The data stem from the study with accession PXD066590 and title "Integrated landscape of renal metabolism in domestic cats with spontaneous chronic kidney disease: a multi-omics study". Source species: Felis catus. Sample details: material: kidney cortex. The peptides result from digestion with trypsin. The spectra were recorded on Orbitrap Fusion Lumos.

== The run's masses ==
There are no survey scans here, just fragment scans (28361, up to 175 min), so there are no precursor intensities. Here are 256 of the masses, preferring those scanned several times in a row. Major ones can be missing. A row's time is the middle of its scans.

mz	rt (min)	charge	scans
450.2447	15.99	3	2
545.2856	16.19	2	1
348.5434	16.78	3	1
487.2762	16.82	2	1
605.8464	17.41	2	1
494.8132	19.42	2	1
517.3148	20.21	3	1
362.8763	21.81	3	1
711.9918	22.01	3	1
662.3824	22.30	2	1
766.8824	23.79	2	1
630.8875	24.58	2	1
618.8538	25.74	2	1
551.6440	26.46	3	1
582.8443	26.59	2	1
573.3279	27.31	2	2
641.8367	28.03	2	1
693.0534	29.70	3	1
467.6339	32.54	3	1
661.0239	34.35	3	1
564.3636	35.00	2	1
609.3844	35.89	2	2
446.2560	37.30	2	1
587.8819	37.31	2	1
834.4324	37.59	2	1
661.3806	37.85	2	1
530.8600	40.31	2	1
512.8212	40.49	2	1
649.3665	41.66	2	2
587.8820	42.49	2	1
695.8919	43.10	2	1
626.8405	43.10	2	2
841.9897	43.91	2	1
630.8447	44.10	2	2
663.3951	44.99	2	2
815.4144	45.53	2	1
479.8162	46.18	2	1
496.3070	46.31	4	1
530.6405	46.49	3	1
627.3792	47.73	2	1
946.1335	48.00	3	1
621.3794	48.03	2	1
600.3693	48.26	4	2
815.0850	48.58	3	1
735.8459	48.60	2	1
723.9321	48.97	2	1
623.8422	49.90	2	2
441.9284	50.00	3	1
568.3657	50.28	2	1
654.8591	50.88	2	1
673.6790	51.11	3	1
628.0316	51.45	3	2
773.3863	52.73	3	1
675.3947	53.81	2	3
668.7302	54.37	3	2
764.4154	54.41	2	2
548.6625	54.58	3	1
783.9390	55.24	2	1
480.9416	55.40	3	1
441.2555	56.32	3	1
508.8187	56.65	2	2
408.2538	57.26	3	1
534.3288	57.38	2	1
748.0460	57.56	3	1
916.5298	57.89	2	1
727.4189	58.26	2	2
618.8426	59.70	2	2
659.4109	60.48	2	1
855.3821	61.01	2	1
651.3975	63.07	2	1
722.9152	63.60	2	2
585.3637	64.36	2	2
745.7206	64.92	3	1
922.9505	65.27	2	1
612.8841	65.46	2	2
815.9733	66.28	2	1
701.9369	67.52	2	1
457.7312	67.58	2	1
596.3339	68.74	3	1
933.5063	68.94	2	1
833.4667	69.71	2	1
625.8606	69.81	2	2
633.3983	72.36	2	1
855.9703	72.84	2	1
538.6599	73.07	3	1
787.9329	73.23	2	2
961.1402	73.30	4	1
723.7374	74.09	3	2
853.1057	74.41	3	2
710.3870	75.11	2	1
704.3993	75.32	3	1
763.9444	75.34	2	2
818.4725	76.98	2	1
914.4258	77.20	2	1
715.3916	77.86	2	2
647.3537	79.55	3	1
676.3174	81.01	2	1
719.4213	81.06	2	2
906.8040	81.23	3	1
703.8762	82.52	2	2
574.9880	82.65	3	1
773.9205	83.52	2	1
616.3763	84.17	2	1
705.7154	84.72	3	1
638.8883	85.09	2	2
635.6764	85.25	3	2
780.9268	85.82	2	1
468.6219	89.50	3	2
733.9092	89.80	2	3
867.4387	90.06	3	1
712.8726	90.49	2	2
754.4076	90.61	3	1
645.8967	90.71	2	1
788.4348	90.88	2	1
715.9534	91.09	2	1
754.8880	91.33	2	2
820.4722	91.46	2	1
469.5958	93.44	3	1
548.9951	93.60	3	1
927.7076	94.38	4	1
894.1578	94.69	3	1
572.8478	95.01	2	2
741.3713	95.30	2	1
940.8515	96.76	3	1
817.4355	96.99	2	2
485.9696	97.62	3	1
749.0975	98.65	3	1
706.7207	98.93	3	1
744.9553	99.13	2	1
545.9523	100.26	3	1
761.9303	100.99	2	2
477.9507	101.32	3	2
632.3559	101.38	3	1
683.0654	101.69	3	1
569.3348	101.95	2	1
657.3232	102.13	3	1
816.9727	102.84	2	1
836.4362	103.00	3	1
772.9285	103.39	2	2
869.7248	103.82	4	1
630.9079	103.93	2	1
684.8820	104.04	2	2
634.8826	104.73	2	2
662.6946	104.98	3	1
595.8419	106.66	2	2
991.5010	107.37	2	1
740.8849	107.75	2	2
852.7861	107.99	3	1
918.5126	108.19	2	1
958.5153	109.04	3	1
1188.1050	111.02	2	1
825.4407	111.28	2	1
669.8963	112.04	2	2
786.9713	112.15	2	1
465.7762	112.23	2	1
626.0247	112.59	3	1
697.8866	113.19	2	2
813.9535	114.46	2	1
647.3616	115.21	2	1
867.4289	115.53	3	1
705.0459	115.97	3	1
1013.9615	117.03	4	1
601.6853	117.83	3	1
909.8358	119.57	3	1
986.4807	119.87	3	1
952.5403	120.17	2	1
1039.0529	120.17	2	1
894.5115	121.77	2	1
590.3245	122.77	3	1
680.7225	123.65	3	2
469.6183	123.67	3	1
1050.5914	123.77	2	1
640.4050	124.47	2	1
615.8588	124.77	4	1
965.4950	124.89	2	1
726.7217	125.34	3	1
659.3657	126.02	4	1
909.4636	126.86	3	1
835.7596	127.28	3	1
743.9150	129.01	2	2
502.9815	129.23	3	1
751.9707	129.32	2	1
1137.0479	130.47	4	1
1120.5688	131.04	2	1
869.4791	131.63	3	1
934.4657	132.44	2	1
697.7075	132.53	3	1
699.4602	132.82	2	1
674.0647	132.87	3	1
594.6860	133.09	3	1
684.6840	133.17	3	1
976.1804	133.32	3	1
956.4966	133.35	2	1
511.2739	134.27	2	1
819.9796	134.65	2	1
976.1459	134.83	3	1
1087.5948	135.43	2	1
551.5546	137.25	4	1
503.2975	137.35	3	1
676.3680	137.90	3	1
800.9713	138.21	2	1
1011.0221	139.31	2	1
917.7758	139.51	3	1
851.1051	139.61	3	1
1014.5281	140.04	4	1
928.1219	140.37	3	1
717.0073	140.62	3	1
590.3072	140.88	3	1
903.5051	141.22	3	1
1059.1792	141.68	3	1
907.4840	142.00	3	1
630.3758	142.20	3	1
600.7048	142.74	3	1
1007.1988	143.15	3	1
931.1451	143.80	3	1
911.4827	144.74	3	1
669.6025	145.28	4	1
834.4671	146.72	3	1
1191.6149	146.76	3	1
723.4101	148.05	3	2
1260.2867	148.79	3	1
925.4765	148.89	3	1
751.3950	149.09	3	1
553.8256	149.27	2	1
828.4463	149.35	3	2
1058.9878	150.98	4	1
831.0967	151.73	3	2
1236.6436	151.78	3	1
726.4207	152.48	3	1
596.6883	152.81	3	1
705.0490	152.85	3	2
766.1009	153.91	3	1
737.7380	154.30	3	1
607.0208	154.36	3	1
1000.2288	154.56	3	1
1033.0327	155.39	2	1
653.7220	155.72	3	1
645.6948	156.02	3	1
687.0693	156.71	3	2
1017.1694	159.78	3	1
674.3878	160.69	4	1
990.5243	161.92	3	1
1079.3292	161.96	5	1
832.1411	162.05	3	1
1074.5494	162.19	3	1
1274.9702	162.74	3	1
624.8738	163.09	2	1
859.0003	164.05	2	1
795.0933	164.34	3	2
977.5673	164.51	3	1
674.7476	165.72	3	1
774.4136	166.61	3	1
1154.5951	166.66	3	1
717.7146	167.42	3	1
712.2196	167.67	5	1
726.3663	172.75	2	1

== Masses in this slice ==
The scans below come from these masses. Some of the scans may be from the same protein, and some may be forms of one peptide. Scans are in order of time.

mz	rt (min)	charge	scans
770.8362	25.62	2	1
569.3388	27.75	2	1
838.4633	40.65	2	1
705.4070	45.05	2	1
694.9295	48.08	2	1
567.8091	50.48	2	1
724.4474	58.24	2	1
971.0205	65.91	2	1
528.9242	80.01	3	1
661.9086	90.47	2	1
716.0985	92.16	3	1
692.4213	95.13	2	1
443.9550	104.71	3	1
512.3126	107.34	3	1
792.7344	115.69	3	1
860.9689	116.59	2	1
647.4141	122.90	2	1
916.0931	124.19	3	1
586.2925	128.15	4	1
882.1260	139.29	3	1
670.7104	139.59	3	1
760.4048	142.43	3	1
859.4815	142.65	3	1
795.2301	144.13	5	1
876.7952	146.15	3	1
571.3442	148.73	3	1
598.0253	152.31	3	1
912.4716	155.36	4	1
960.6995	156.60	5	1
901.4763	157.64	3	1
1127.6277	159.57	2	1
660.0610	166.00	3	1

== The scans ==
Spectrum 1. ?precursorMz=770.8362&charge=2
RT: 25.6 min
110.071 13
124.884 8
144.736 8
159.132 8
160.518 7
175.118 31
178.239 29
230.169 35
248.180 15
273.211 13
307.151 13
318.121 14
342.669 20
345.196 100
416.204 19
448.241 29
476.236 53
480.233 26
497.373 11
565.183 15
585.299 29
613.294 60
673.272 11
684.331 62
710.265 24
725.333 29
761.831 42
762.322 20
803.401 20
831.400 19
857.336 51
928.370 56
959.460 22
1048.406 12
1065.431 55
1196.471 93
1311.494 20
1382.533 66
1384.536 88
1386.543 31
Sequence: [+229.1629]-DMHAFQC[+57.0215]SC[+57.0215]R
Confidence: 99%
From: Phenazine biosynthesis like protein domain containing (PBLD, A0ABI7ZBV2)
Matched peaks: 110.071: imm H, 175.118: y1, 230.169: tag ion, 318.121: y2-NH3, 345.196: b1, 416.204: b5 2+, 448.241: a2, 476.236: b2, 480.233: b6 2+, 565.183: y4-NH3, 585.299: a3, 613.294: b3, 684.331: b4, 710.265: y5, 761.831: precursor-H2O 2+, 762.322: precursor-NH3 2+, 803.401: a5, 831.400: b5, 857.336: y6, 928.370: y7, 959.460: b6, 1048.406: y8-NH3, 1065.431: y8, 1196.471: y9

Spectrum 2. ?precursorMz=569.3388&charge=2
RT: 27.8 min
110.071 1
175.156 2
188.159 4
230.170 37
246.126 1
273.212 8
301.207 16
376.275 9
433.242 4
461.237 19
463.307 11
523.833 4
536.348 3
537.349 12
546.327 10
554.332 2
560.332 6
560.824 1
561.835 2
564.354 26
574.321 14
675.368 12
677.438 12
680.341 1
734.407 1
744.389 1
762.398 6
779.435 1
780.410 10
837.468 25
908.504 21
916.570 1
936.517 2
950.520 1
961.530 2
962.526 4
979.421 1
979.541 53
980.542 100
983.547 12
Sequence: [+229.1629]-SSGLGMK[+229.1629]
Confidence: 99%
From: Prominin 1 (PROM1, A0ABI7YE53)
Matched peaks: 230.170: tag ion, 376.275: y1, 546.327: y3-H2O, 560.332: precursor-H2O 2+, 560.824: precursor-NH3 2+, 564.354: y3, 574.321: b4, 677.438: y4, 734.407: a6, 744.389: b6-H2O, 762.398: b6

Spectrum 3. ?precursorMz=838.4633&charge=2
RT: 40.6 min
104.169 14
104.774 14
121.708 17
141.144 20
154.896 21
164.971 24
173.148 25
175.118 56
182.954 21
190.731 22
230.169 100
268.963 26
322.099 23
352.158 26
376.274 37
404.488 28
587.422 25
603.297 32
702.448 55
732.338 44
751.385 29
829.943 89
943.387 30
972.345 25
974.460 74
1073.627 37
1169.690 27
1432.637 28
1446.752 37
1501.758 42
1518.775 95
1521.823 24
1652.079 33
Sequence: [+229.1629]-K[+229.1629]DLEEWNQR
Confidence: 99%
From: Clathrin light chain (CLTB, A0ABI7ZNC8)
Matched peaks: 175.118: y1, 230.169: tag ion, 587.422: b1, 603.297: y4, 702.448: b2, 732.338: y5, 751.385: b8 2+, 829.943: precursor-NH3 2+, 974.460: y7, 1073.627: b5, 1501.758: b8

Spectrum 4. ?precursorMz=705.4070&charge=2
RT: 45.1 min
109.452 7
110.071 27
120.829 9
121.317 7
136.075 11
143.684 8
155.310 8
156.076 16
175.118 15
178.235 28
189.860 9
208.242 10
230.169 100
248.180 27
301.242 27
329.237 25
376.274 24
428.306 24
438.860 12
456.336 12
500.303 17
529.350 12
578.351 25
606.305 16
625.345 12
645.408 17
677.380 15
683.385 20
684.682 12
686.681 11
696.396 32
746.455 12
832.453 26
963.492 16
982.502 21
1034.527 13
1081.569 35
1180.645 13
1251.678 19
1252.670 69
Sequence: [+229.1629]-VVTSTDMAK[+229.1629]
Confidence: 99%
From: Chloride channel protein (LOC101084978, A0ABI8ANA9)
Matched peaks: 230.169: tag ion, 301.242: a1, 329.237: b1, 376.274: y1, 428.306: b2, 529.350: b3, 578.351: y3, 696.396: precursor-H2O 2+, 832.453: b6, 963.492: b7, 982.502: y7, 1034.527: b8, 1081.569: y8

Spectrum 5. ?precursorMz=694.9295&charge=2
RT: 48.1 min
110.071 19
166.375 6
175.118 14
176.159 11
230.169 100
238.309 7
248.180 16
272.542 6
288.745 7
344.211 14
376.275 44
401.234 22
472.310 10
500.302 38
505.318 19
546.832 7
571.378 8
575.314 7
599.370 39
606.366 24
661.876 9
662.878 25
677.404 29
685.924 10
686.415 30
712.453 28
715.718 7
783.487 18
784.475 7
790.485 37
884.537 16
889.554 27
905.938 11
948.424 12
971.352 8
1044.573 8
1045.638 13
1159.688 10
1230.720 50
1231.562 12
Sequence: [+229.1629]-NGVVLATEK[+229.1629]
Confidence: 99%
From: Proteasome subunit alpha type (PSMA2, A0ABI7XCI5)
Matched peaks: 230.169: tag ion, 344.211: b1, 376.275: y1, 401.234: b2, 472.310: a3, 500.302: b3, 505.318: y2, 571.378: a4, 599.370: b4, 606.366: y3, 677.404: y4, 685.924: precursor-H2O 2+, 686.415: precursor-NH3 2+, 712.453: b5, 783.487: b6, 790.485: y5, 884.537: b7, 889.554: y6, 1045.638: y8

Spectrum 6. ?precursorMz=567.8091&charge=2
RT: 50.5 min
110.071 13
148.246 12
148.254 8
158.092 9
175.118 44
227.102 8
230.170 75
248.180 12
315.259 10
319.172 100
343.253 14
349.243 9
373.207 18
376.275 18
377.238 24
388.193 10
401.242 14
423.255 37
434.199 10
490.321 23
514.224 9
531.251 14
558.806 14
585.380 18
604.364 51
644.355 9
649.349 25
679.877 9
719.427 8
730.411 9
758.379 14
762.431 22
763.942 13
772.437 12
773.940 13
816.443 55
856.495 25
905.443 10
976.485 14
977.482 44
Sequence: [+229.1629]-FLNPN[+0.9840]GSR
Confidence: 99%
From: Cytochrome P450 family 8 subfamily B member 1 (CYP8B1, A0ABI7X064)
Matched peaks: 158.092: y1-NH3, 175.118: y1, 230.170: tag ion, 319.172: y3, 349.243: a1, 377.238: b1, 434.199: y4, 490.321: b2, 514.224: y5-NH3, 531.251: y5, 558.806: precursor-H2O 2+, 604.364: b3, 758.379: y7, 816.443: b5

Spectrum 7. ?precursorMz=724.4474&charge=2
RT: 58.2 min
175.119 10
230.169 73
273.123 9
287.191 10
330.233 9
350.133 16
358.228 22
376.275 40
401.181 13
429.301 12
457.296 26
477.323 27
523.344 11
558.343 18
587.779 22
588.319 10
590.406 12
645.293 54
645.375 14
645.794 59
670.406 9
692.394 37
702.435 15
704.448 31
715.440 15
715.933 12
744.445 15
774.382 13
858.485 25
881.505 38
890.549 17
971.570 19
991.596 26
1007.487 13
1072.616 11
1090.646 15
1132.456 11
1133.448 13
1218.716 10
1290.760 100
Sequence: [+229.1629]-GAVTSVNLTK[+229.1629]
Confidence: 99%
From: N-acyl-aliphatic-L-amino acid amidohydrolase (GFUS, A0ABI8A0W7)
Matched peaks: 230.169: tag ion, 287.191: b1, 330.233: a2, 358.228: b2, 376.275: y1, 429.301: a3, 457.296: b3, 477.323: y2, 558.343: b4, 590.406: y3, 645.375: b5, 704.448: y4, 715.440: precursor-H2O 2+, 715.933: precursor-NH3 2+, 744.445: b6, 858.485: b7, 890.549: y6, 971.570: b8, 991.596: y7, 1072.616: b9

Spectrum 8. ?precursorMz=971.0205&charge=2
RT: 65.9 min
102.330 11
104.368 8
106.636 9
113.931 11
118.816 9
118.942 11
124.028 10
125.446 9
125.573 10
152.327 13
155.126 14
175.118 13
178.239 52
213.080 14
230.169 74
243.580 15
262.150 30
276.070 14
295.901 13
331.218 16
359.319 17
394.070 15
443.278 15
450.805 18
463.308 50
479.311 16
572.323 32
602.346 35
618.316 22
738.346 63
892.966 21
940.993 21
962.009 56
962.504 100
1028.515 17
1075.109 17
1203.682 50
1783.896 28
Sequence: [+229.1629]-TYEDVK[+229.1629]ENLESR
Confidence: 90%
From: Sulfurtransferase (A0ABI7XSB2)
Matched peaks: 175.118: y1, 230.169: tag ion, 262.150: y2, 331.218: b1, 602.346: y8 2+, 618.316: y5, 738.346: b4, 962.009: precursor-H2O 2+, 962.504: precursor-NH3 2+, 1203.682: y8

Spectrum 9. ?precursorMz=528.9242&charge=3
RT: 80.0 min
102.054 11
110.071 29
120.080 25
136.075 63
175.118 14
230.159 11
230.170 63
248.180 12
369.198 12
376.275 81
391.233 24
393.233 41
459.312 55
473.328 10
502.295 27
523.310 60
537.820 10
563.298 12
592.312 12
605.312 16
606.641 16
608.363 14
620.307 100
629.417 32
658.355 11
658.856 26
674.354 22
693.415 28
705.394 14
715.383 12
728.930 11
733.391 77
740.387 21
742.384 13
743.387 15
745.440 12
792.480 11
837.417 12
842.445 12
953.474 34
Sequence: no confident match

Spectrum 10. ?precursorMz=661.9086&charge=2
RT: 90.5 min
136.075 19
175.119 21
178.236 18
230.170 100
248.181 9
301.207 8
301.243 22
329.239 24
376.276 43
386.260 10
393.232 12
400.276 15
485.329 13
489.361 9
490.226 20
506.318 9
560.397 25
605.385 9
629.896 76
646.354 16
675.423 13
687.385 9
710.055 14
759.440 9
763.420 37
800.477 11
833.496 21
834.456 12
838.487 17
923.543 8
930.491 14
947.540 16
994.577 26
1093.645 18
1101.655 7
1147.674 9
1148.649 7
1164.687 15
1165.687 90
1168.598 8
Sequence: [+229.1629]-VGVYDALK[+229.1629]
Confidence: 99%
From: Malate dehydrogenase, cytoplasmic (MDH1, Q7YRU4)
Matched peaks: 136.075: imm Y, 230.170: tag ion, 301.243: a1, 329.239: b1, 376.276: y1, 386.260: b2, 485.329: b3, 489.361: y2, 560.397: y3, 675.423: y4, 763.420: b5, 834.456: b6, 838.487: y5, 947.540: b7, 994.577: y7

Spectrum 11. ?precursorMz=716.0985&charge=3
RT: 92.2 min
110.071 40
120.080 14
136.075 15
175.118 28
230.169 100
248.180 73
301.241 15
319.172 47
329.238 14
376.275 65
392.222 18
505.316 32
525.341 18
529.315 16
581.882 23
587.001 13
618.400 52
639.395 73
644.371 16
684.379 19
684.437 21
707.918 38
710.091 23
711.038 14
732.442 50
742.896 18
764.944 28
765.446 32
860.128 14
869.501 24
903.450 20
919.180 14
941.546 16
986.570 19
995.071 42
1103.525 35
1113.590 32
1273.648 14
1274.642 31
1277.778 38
Sequence: [+229.1629]-K[+229.1629]LVSYLDHNLEK[+229.1629]
Confidence: 99%
From: Prosaposin (PSAP, A0ABI7YHN0)
Matched peaks: 110.071: imm H, 136.075: imm Y, 230.169: tag ion, 376.275: y1, 505.316: y2, 525.341: b5 2+, 581.882: b6 2+, 618.400: y3, 639.395: b7 2+, 707.918: b8 2+, 710.091: precursor-H2O 3+, 732.442: y4, 764.944: b9 2+, 765.446: b9 2+ isotope, 869.501: y5, 1277.778: b7
Likely interfering peptide: [+229.1629]-VAELLGEGDSGR, 2+, precursor 716.39. Ions: 175.118: y1, 319.172: y3, 529.315: b3, 903.450: y9, 941.546: b7, 1103.525: y11, 1113.590: b9

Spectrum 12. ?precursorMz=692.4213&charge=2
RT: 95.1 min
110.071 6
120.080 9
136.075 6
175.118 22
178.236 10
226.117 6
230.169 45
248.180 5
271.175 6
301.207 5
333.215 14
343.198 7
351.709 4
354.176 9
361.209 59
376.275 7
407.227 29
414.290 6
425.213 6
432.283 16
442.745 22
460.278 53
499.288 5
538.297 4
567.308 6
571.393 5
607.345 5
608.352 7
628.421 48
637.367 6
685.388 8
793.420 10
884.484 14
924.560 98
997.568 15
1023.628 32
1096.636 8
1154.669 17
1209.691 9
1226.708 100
Sequence: [+229.1629]-MVPQQALVIR
Confidence: 99%
From: Sodium/potassium-transporting ATPase subunit alpha (ATP1A1, A0ABI8A2Q4)
Matched peaks: 175.118: y1, 226.117: int(PQ), 230.169: tag ion, 271.175: y2-NH3, 333.215: a1, 354.176: int(PQQ), 361.209: b1, 425.213: int(PQQA), 432.283: a2, 460.278: b2, 538.297: int(PQQAL), 571.393: y5, 637.367: int(PQQALV), 685.388: b4, 884.484: b6, 924.560: y8, 997.568: b7, 1023.628: y9, 1096.636: b8

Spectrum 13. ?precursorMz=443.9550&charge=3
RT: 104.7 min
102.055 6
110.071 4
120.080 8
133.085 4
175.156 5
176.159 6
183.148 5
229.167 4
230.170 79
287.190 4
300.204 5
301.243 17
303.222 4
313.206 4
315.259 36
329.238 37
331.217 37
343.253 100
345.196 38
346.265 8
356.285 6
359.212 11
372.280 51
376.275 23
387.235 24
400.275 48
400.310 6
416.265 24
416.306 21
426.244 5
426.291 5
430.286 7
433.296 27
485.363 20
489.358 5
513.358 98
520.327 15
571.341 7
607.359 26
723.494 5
Sequence: [+229.1629]-LGLPLSSGK[+229.1629]
Confidence: 99%
From: Sulfurtransferase (A0ABI7XSB2)
Matched peaks: 230.170: tag ion, 315.259: a1, 343.253: b1, 372.280: a2, 376.275: y1, 400.275: b2, 416.265: y2-NH3, 433.296: y2, 485.363: a3, 513.358: b3, 520.327: y3, 607.359: y4, 723.494: b5

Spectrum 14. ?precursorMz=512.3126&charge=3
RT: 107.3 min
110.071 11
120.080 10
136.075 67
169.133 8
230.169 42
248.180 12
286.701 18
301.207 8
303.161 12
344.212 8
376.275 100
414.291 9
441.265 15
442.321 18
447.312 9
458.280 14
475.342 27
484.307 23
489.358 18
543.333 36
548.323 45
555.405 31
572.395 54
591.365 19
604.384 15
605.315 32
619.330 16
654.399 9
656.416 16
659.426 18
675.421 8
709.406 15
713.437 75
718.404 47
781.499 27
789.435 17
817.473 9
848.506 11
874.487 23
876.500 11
Sequence: [+229.1629]-AIELGYSPVK[+229.1629]
Confidence: 99%
From: Radical SAM core domain-containing protein (MOCS1, A0ABI7ZWZ7)
Matched peaks: 136.075: imm Y, 230.169: tag ion, 286.701: y3 2+, 301.207: b1, 376.275: y1, 414.291: b2, 475.342: y2, 543.333: b3, 572.395: y3, 656.416: b4, 659.426: y4, 713.437: b5, 848.506: a6, 876.500: b6
Likely interfering peptide: [+229.1629]-M[+15.9949]LEVAAADIK[+229.1629], 3+, precursor 512.30. Ions: 489.358: y2, 604.384: y3, 619.330: b3, 675.421: y4, 718.404: b4, 789.435: b5

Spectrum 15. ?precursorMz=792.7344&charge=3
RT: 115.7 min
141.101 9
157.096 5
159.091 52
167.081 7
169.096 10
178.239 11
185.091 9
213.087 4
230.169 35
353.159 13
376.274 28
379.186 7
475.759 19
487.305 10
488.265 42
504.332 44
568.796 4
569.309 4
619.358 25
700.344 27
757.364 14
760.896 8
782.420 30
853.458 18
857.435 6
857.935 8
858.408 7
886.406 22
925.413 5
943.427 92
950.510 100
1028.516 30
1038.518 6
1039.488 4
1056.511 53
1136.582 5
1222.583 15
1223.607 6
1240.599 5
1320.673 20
Sequence: [+229.1629]-SGNPN[+0.9840]GEGLPSWPAYDQK[+229.1629]
Confidence: 98%
From: Carboxylic ester hydrolase (CES-K1, Q766D7)
Matched peaks: 141.101: int(PA-CO), 157.096: int(PS-CO), 159.091: imm W, 167.081: int(PS-H2O), 169.096: int(PA), 185.091: int(PS), 213.087: int(PN[+0.9840]), 230.169: tag ion, 376.274: y1, 475.759: y6 2+, 487.305: y2-NH3, 488.265: b3, 504.332: y2, 568.796: y7 2+, 619.358: y3, 700.344: b5, 757.364: b6, 782.420: y4, 853.458: y5, 858.408: a7, 886.406: b7, 925.413: b8-H2O, 943.427: b8, 950.510: y6, 1028.516: a9, 1039.488: b9-NH3, 1056.511: b9, 1136.582: y7, 1222.583: b11-H2O, 1223.607: b11-H2O isotope, 1240.599: b11, 1320.673: y9

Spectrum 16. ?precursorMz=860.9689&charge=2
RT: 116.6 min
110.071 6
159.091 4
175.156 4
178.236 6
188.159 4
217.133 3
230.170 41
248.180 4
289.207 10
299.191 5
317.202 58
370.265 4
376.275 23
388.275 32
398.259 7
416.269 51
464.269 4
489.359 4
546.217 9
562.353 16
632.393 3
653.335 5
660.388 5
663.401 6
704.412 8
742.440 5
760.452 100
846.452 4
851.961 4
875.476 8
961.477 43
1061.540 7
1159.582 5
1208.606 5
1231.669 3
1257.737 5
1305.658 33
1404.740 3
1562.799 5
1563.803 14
Sequence: [+229.1629]-SVPFGEDPTWK[+229.1629]
Confidence: 99%
From: Aminopeptidase N (ANPEP, P79171)
Matched peaks: 159.091: imm W, 230.170: tag ion, 289.207: a1, 317.202: b1, 376.275: y1, 388.275: a2, 398.259: b2-H2O, 416.269: b2, 546.217: int(PFGED), 562.353: y2, 632.393: a4, 653.335: y9 2+, 660.388: b4, 663.401: y3, 742.440: y4-H2O, 760.452: y4, 846.452: b6, 851.961: precursor-H2O 2+, 875.476: y5, 961.477: b7, 1061.540: y7, 1159.582: b9, 1208.606: y8, 1305.658: y9, 1404.740: y10

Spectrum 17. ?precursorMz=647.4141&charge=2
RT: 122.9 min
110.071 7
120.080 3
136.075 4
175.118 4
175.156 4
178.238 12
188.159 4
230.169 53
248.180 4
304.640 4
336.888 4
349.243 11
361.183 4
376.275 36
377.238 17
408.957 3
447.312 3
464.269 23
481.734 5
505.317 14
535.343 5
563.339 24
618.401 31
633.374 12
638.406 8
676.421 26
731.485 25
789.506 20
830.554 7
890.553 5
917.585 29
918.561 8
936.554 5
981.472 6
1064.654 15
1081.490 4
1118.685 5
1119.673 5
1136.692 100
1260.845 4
Sequence: [+229.1629]-FSVILEK[+229.1629]
Confidence: 99%
From: DSBA-like thioredoxin domain-containing protein (GSTK1, A0ABI7Y9V5)
Matched peaks: 120.080: imm F, 230.169: tag ion, 349.243: a1, 376.275: y1, 377.238: b1, 464.269: b2, 505.317: y2, 535.343: a3, 563.339: b3, 618.401: y3, 638.406: precursor-H2O 2+, 676.421: b4, 731.485: y4, 789.506: b5, 830.554: y5, 917.585: y6

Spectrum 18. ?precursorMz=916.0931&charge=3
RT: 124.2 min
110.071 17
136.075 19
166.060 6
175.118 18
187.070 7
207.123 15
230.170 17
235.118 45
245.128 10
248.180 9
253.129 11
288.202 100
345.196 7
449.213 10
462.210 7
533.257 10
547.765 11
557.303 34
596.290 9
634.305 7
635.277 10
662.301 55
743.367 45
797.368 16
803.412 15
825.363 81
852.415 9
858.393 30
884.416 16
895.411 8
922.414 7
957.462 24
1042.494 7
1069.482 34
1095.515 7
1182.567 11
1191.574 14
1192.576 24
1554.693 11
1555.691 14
Sequence: unknown
Several fragments fit a peptide of similar m/z: [+229.1629]-DGMEYPFIGEGEPHVDGEPGDLR, 3+, precursor 915.76. Ions: 175.118: y1, 288.202: y2, 533.257: b3, 557.303: y5, 662.301: b4, 743.367: y7, 825.363: b5, 858.393: y8, 922.414: b6, 957.462: y9, 1069.482: b7, 1182.567: b8, 1191.574: y11, 1554.693: b12

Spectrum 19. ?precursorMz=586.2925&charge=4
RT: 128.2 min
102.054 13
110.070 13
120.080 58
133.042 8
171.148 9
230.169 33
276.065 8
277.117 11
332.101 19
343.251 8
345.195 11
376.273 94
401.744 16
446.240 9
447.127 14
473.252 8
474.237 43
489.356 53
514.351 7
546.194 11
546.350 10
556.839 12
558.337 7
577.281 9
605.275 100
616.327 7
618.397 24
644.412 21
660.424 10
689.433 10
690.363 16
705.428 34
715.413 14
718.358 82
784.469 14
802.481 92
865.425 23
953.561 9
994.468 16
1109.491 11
Sequence: [+229.1629]-DEMIFEDC[+57.0215]GNVPSEIK[+229.1629] picked at isotope +1
Confidence: 99%
From: Sodium/potassium-transporting ATPase subunit beta (ATP1B1, A0ABI7W9M3)
Matched peaks: 102.054: imm E, 120.080: imm F, 133.042: imm C(cam), 230.169: tag ion, 276.065: int(DC[+57.0215]), 277.117: int(FE), 332.101: int(C[+57.0215]GN), 345.195: b1, 376.273: y1, 401.744: y5 2+, 446.240: a2, 447.127: int(DC[+57.0215]GN), 474.237: b2, 489.356: y2, 577.281: a3, 605.275: b3, 618.397: y3, 690.363: a4, 705.428: y4, 718.358: b4, 784.469: y5-H2O, 802.481: y5, 865.425: b5, 994.468: b6, 1109.491: b7

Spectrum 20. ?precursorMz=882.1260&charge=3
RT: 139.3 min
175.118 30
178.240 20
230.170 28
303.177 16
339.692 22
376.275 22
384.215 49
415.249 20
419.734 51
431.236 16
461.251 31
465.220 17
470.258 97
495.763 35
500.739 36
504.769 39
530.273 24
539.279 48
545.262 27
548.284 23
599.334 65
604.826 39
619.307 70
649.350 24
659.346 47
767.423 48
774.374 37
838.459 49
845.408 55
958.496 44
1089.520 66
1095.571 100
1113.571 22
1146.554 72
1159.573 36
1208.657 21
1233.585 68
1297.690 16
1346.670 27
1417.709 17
Sequence: [+229.1629]-NAPSPAATSSLAISGMIADEVQQR picked at isotope +1
Confidence: 90%
From: L-2-hydroxyglutarate dehydrogenase, mitochondrial (L2HGDH, A0ABI7WK43)
Matched peaks: 175.118: y1, 230.170: tag ion, 303.177: y2, 415.249: b2, 431.236: y3, 599.334: b4, 659.346: y5, 767.423: b6, 774.374: y6, 838.459: b7, 845.408: y7, 958.496: y8, 1113.571: b10, 1146.554: y10, 1233.585: y11, 1297.690: b12, 1346.670: y12, 1417.709: y13

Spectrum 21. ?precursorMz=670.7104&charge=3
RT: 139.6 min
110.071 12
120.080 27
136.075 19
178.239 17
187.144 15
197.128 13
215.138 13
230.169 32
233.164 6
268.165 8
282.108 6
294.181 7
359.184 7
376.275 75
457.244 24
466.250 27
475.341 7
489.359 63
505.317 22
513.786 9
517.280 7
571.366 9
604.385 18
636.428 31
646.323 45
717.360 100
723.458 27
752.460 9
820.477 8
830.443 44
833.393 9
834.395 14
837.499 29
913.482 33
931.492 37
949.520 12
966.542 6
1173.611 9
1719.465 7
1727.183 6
Sequence: [+229.1629]-SAEEAITLENSFLK[+229.1629]
Confidence: 99%
From: Alpha-mannosidase (MAN2A1, A0ABI7Y408)
Matched peaks: 120.080: imm F, 187.144: int(IT-CO), 197.128: int(IT-H2O), 215.138: int(IT), 230.169: tag ion, 376.275: y1, 489.359: y2, 517.280: b3, 636.428: y3, 646.323: b4, 717.360: b5, 723.458: y4, 820.477: y5-NH3, 830.443: b6, 837.499: y5, 913.482: b7-H2O, 931.492: b7, 949.520: y6-NH3, 966.542: y6, 1173.611: b9

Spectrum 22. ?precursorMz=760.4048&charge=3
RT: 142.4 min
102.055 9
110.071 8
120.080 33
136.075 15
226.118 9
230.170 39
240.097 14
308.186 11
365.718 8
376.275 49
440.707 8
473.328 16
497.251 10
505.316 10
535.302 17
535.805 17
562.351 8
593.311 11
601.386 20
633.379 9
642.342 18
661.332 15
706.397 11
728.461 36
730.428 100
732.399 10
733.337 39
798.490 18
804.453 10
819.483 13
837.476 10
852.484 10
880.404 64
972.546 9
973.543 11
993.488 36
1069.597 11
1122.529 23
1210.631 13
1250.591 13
Sequence: [+229.1629]-DC[+57.0215]VEFIEQLSVPQEK[+229.1629]
Confidence: 99%
From: TBC1 domain family member 23 (TBC1D23, A0ABI7X8V8)
Matched peaks: 102.055: imm E, 120.080: imm F, 226.118: int(PQ), 230.170: tag ion, 308.186: y3-H2O 2+, 365.718: y4 2+, 376.275: y1, 505.316: y2, 633.379: y3, 730.428: y4, 733.337: b4, 880.404: b5, 993.488: b6, 1122.529: b7, 1250.591: b8

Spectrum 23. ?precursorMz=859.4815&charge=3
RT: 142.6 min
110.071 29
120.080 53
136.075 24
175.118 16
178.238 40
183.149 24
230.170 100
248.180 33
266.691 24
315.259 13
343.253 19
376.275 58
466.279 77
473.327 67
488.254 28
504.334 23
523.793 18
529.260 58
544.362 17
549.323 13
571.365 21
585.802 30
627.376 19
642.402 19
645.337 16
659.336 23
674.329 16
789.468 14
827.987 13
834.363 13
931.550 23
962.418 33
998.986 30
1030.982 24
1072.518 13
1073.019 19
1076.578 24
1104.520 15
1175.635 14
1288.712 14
Sequence: [+229.1629]-IVEAFGTEVLLEN[+0.9840]GNIDRK[+229.1629]
Confidence: 98%
From: Dephospho-CoA kinase domain containing (DCAKD, A0ABI7WYV4)
Matched peaks: 120.080: imm F, 230.170: tag ion, 266.691: y2 2+, 315.259: a1, 343.253: b1, 376.275: y1, 466.279: y6 2+, 523.793: y7 2+, 571.365: b3, 642.402: b4, 789.468: b5, 931.550: y6, 1076.578: b8, 1288.712: precursor 2+

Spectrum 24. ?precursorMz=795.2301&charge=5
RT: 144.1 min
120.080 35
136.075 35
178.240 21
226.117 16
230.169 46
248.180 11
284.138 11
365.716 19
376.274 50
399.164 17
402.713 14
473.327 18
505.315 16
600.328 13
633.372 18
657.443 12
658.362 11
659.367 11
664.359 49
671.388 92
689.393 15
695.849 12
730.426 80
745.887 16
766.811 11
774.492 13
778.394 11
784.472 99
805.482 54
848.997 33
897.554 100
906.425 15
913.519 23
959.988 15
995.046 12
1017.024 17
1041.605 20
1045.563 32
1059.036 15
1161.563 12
Sequence: [+229.1629]-VVQDLIPWDAGTDSGVTYESPNK[+229.1629]PTIPQEK[+229.1629]
Confidence: 90%
From: Spondin-1 (SPON1, A0ABI7XIF1)
Matched peaks: 136.075: imm Y, 226.117: int(PQ), 230.169: tag ion, 284.138: int(PW), 365.716: y4 2+, 376.274: y1, 399.164: int(PWD), 505.315: y2, 633.372: y3, 671.388: b4, 730.426: y4, 784.472: b5, 805.482: y10 2+, 848.997: y11 2+, 897.554: b6, 913.519: y12 2+, 995.046: y13 2+, 1041.605: y7

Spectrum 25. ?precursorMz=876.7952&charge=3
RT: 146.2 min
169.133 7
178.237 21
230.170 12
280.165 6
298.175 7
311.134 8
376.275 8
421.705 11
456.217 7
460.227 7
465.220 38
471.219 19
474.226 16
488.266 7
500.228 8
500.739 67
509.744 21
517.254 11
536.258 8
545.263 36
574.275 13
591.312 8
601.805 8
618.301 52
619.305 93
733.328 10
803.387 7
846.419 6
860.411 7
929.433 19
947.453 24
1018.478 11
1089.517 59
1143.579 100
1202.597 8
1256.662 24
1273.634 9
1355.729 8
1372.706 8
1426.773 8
Sequence: [+229.1629]-NSGMPSGSAAIAVLPVTLDTPMNR
Confidence: 98%
From: Dihydropteridine reductase (QDPR, A0ABI7Z0V0)
Matched peaks: 230.170: tag ion, 280.165: int(PVT-H2O), 298.175: int(PVT), 471.219: int(PSGSAA), 488.266: b3, 500.228: y4-NH3, 517.254: y4, 591.312: a4, 618.301: y5, 619.305: b4, 733.328: y6, 803.387: b6, 846.419: y7, 860.411: b7, 929.433: b8-H2O, 1018.478: b9, 1089.517: b10, 1143.579: y10, 1202.597: b11, 1256.662: y11, 1273.634: b12, 1355.729: y12, 1372.706: b13, 1426.773: y13

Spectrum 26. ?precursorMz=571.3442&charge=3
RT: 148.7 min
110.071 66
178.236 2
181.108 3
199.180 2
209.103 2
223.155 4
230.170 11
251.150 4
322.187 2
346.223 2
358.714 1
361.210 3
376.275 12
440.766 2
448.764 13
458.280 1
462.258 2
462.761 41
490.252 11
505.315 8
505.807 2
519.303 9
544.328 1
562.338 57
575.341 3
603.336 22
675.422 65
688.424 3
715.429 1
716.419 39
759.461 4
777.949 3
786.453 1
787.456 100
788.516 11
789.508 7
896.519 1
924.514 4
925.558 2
Sequence: [+229.1629]-MELLAHLLGEK[+229.1629]
Confidence: 99%
From: a variant or close relative of DSBA-like thioredoxin domain-containing protein (GSTK1, A0ABI7Y9V5)
Matched peaks: 110.071: imm H, 181.108: int(AH-CO), 209.103: int(AH), 223.155: int(HL-CO), 230.170: tag ion, 251.150: int(HL), 322.187: int(LAH), 361.210: b1, 376.275: y1, 462.258: a2, 462.761: b6 2+, 490.252: b2, 505.315: y2, 519.303: b7 2+, 544.328: y3-H2O, 562.338: y3, 575.341: a3, 603.336: b3, 675.422: y4, 688.424: a4, 716.419: b4, 759.461: a5, 787.456: b5, 896.519: a6, 924.514: b6, 925.558: y6

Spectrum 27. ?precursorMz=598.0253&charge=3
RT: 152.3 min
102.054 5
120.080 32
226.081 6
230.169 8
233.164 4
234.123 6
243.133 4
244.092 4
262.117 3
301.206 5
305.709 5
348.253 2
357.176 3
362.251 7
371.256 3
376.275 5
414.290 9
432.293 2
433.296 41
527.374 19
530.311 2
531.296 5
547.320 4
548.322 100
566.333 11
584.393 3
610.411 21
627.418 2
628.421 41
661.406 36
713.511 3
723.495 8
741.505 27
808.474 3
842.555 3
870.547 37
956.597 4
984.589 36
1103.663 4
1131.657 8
Sequence: [+229.1629]-ALLTLENFIN[+0.9840]GK[+229.1629]
Confidence: 90%
From: Aldehyde dehydrogenase domain-containing protein (ALDH8A1, A0ABI7X8L8)
Matched peaks: 102.054: imm E, 120.080: imm F, 226.081: int(EN-H2O), 230.169: tag ion, 234.123: int(NF-CO), 243.133: int(LE), 244.092: int(EN), 262.117: int(NF), 301.206: b1, 357.176: int(LEN), 376.275: y1, 414.290: b2, 433.296: y2, 527.374: b3, 530.311: y3-H2O, 531.296: y3-NH3, 548.322: y3, 610.411: b4-H2O, 628.421: b4, 661.406: y4, 713.511: a5, 723.495: b5-H2O, 741.505: b5, 808.474: y5, 842.555: a6, 870.547: b6, 956.597: a7, 984.589: b7, 1103.663: a8, 1131.657: b8

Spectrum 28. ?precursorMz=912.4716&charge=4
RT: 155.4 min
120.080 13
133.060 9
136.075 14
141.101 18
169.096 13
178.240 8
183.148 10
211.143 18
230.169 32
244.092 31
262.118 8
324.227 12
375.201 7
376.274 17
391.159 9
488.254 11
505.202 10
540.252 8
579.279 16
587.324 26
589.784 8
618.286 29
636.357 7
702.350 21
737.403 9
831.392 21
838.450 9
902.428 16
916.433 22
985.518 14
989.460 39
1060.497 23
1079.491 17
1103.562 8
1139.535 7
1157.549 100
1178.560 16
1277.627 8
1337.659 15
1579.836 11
Sequence: DQFNLISFSGDATQWK[+229.1629]PLLVPASAEDVNQAR
Confidence: 90%
From: Inter-alpha-trypsin inhibitor heavy chain 4 (ITIH4, A0ABI7XZM6)
Matched peaks: 120.080: imm F, 141.101: int(PA-CO), 169.096: int(PA), 183.148: int(PL-CO), 211.143: int(PL), 230.169: tag ion, 244.092: b2, 262.118: int(FN), 324.227: int(PLL), 375.201: int(FNL), 391.159: b3, 488.254: y4, 505.202: b4, 579.279: y11 2+, 587.324: y5, 618.286: b5, 702.350: y6, 831.392: y7, 902.428: y8, 989.460: y9, 1060.497: y10, 1139.535: y11-H2O, 1157.549: y11, 1579.836: y15

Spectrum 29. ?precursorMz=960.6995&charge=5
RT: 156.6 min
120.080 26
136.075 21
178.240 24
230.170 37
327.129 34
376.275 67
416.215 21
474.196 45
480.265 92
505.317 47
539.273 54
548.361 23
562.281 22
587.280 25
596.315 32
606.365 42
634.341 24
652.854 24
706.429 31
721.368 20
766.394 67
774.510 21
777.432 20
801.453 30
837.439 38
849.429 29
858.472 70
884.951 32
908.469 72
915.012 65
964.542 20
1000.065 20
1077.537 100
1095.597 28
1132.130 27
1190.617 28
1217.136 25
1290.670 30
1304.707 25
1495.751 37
Sequence: [+229.1629]-SYPGSQLDILIDQGK[+229.1629]DDQFLSDGQLLPDNFIAAC[+57.0215]TEK[+229.1629]
Confidence: 90%
From: S-formylglutathione hydrolase (ESD, A0ABI7ZFB1)
Matched peaks: 120.080: imm F, 136.075: imm Y, 230.170: tag ion, 327.129: int(PDN), 376.275: y1, 474.196: int(PDNF), 480.265: b2, 505.317: y2, 587.280: int(PDNFI), 606.365: y3, 634.341: b4, 721.368: b5, 766.394: y4, 837.439: y5, 849.429: b6, 908.469: y6, 1077.537: b8, 1190.617: b9

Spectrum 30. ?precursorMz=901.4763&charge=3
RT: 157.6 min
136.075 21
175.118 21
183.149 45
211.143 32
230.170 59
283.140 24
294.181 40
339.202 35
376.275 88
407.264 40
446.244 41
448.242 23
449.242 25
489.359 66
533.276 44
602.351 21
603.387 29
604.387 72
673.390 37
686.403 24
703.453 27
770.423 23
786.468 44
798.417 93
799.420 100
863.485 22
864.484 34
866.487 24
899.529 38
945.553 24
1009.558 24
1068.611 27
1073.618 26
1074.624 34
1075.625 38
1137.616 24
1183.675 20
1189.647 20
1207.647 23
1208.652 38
Sequence: [+229.1629]-C[+57.0215]LVALTAC[+57.0215]AASGDGNILALAVDAAR
Confidence: 90%
From: Methylmalonyl-CoA mutase, mitochondrial (MMUT, A0ABI7YG47)
Matched peaks: 175.118: y1, 230.170: tag ion, 602.351: b3, 673.390: b4, 786.468: b5, 899.529: y9, 1183.675: y12

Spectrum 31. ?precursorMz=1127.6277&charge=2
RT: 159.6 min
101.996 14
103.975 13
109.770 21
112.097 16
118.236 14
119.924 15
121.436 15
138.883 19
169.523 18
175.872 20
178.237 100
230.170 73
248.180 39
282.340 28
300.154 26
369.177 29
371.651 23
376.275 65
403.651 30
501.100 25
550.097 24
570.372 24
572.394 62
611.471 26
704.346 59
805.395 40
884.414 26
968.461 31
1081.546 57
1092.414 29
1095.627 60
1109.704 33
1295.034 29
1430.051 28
Sequence: [+229.1629]-EMVDTYLPVILDM[+15.9949]IK[+229.1629]
Confidence: 90%
From: Prosaposin (PSAP, A0ABI7YHN0)
Matched peaks: 230.170: tag ion, 376.275: y1, 572.394: y3-CH4SO, 704.346: b4, 805.395: b5, 968.461: b6, 1081.546: b7, 1095.627: precursor-CH4SO 2+, 1109.704: y8-CH4SO

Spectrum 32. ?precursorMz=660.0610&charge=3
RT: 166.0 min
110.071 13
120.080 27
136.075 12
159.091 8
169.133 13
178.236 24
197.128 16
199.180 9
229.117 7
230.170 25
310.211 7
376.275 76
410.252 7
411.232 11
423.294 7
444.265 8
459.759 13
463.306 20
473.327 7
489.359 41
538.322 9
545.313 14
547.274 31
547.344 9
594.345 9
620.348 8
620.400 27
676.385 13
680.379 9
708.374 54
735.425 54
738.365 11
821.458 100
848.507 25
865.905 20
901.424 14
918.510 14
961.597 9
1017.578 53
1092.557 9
Sequence: [+229.1629]-VDTYLPVILDMIK[+229.1629]
Confidence: 99%
From: Prosaposin (PSAP, A0ABI7YHN0)
Matched peaks: 136.075: imm Y, 169.133: int(PV-CO), 197.128: int(PV), 229.117: int(LD), 230.170: tag ion, 310.211: int(LPV), 376.275: y1, 423.294: int(LPVI), 444.265: b2, 489.359: y2, 538.322: int(PVILD), 545.313: b3, 620.400: y3, 680.379: a4, 708.374: b4, 735.425: y4, 821.458: b5, 848.507: y5, 918.510: b6, 961.597: y6, 1017.578: b7

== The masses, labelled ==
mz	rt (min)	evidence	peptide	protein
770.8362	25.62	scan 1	[+229.1629]-DMHAFQC[+57.0215]SC[+57.0215]R	PBLD
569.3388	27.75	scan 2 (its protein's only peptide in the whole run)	[+229.1629]-SSGLGMK[+229.1629]	PROM1 (rests on one peptide)
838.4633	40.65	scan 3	[+229.1629]-K[+229.1629]DLEEWNQR	CLTB
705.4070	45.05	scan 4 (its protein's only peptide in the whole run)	[+229.1629]-VVTSTDMAK[+229.1629]	Chloride channel protein (A0ABI8ANA9) (rests on one peptide)
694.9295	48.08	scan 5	[+229.1629]-NGVVLATEK[+229.1629]	PSMA2
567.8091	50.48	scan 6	[+229.1629]-FLNPN[+0.9840]GSR	CYP8B1
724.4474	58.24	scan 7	[+229.1629]-GAVTSVNLTK[+229.1629]	GFUS
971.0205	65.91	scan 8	[+229.1629]-TYEDVK[+229.1629]ENLESR	Sulfurtransferase (A0ABI7XSB2)
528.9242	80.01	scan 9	unlabelled	-
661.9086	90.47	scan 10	[+229.1629]-VGVYDALK[+229.1629]	MDH1
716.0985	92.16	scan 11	[+229.1629]-K[+229.1629]LVSYLDHNLEK[+229.1629]	PSAP
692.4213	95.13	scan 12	[+229.1629]-MVPQQALVIR	ATP1A1
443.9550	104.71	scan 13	[+229.1629]-LGLPLSSGK[+229.1629]	Sulfurtransferase (A0ABI7XSB2)
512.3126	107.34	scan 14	[+229.1629]-AIELGYSPVK[+229.1629]	MOCS1
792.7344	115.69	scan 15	[+229.1629]-SGNPN[+0.9840]GEGLPSWPAYDQK[+229.1629]	CES-K1
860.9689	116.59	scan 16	[+229.1629]-SVPFGEDPTWK[+229.1629]	ANPEP
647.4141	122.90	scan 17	[+229.1629]-FSVILEK[+229.1629]	GSTK1
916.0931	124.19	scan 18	unlabelled	-
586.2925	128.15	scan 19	[+229.1629]-DEMIFEDC[+57.0215]GNVPSEIK[+229.1629] picked at isotope +1	ATP1B1
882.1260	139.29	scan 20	[+229.1629]-NAPSPAATSSLAISGMIADEVQQR picked at isotope +1	L2HGDH
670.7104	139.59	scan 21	[+229.1629]-SAEEAITLENSFLK[+229.1629]	MAN2A1
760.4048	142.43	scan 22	[+229.1629]-DC[+57.0215]VEFIEQLSVPQEK[+229.1629]	TBC1D23
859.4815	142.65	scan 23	[+229.1629]-IVEAFGTEVLLEN[+0.9840]GNIDRK[+229.1629]	DCAKD
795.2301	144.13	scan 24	[+229.1629]-VVQDLIPWDAGTDSGVTYESPNK[+229.1629]PTIPQEK[+229.1629]	SPON1
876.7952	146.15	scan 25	[+229.1629]-NSGMPSGSAAIAVLPVTLDTPMNR	QDPR
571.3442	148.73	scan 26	[+229.1629]-MELLAHLLGEK[+229.1629]	a variant or close relative of GSTK1
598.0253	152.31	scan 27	[+229.1629]-ALLTLENFIN[+0.9840]GK[+229.1629]	ALDH8A1
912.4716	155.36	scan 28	DQFNLISFSGDATQWK[+229.1629]PLLVPASAEDVNQAR	ITIH4
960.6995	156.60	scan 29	[+229.1629]-SYPGSQLDILIDQGK[+229.1629]DDQFLSDGQLLPDNFIAAC[+57.0215]TEK[+229.1629]	ESD
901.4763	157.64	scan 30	[+229.1629]-C[+57.0215]LVALTAC[+57.0215]AASGDGNILALAVDAAR	MMUT
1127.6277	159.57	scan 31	[+229.1629]-EMVDTYLPVILDM[+15.9949]IK[+229.1629]	PSAP
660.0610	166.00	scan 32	[+229.1629]-VDTYLPVILDMIK[+229.1629]	PSAP

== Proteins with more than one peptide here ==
- Scans 8 and 13: 2 peptides of Sulfurtransferase (A0ABI7XSB2). These scans cover residues 444-452 and 471-482 of its 603 residues.
- Scans 11, 31 and 32: 3 peptides of Prosaposin (PSAP, A0ABI7YHN0). These scans cover residues 155-169 and 461-472 of its 571 residues.
- Scans 17 and 26: 2 peptides of DSBA-like thioredoxin domain-containing protein (GSTK1, A0ABI7Y9V5) or of its close relatives.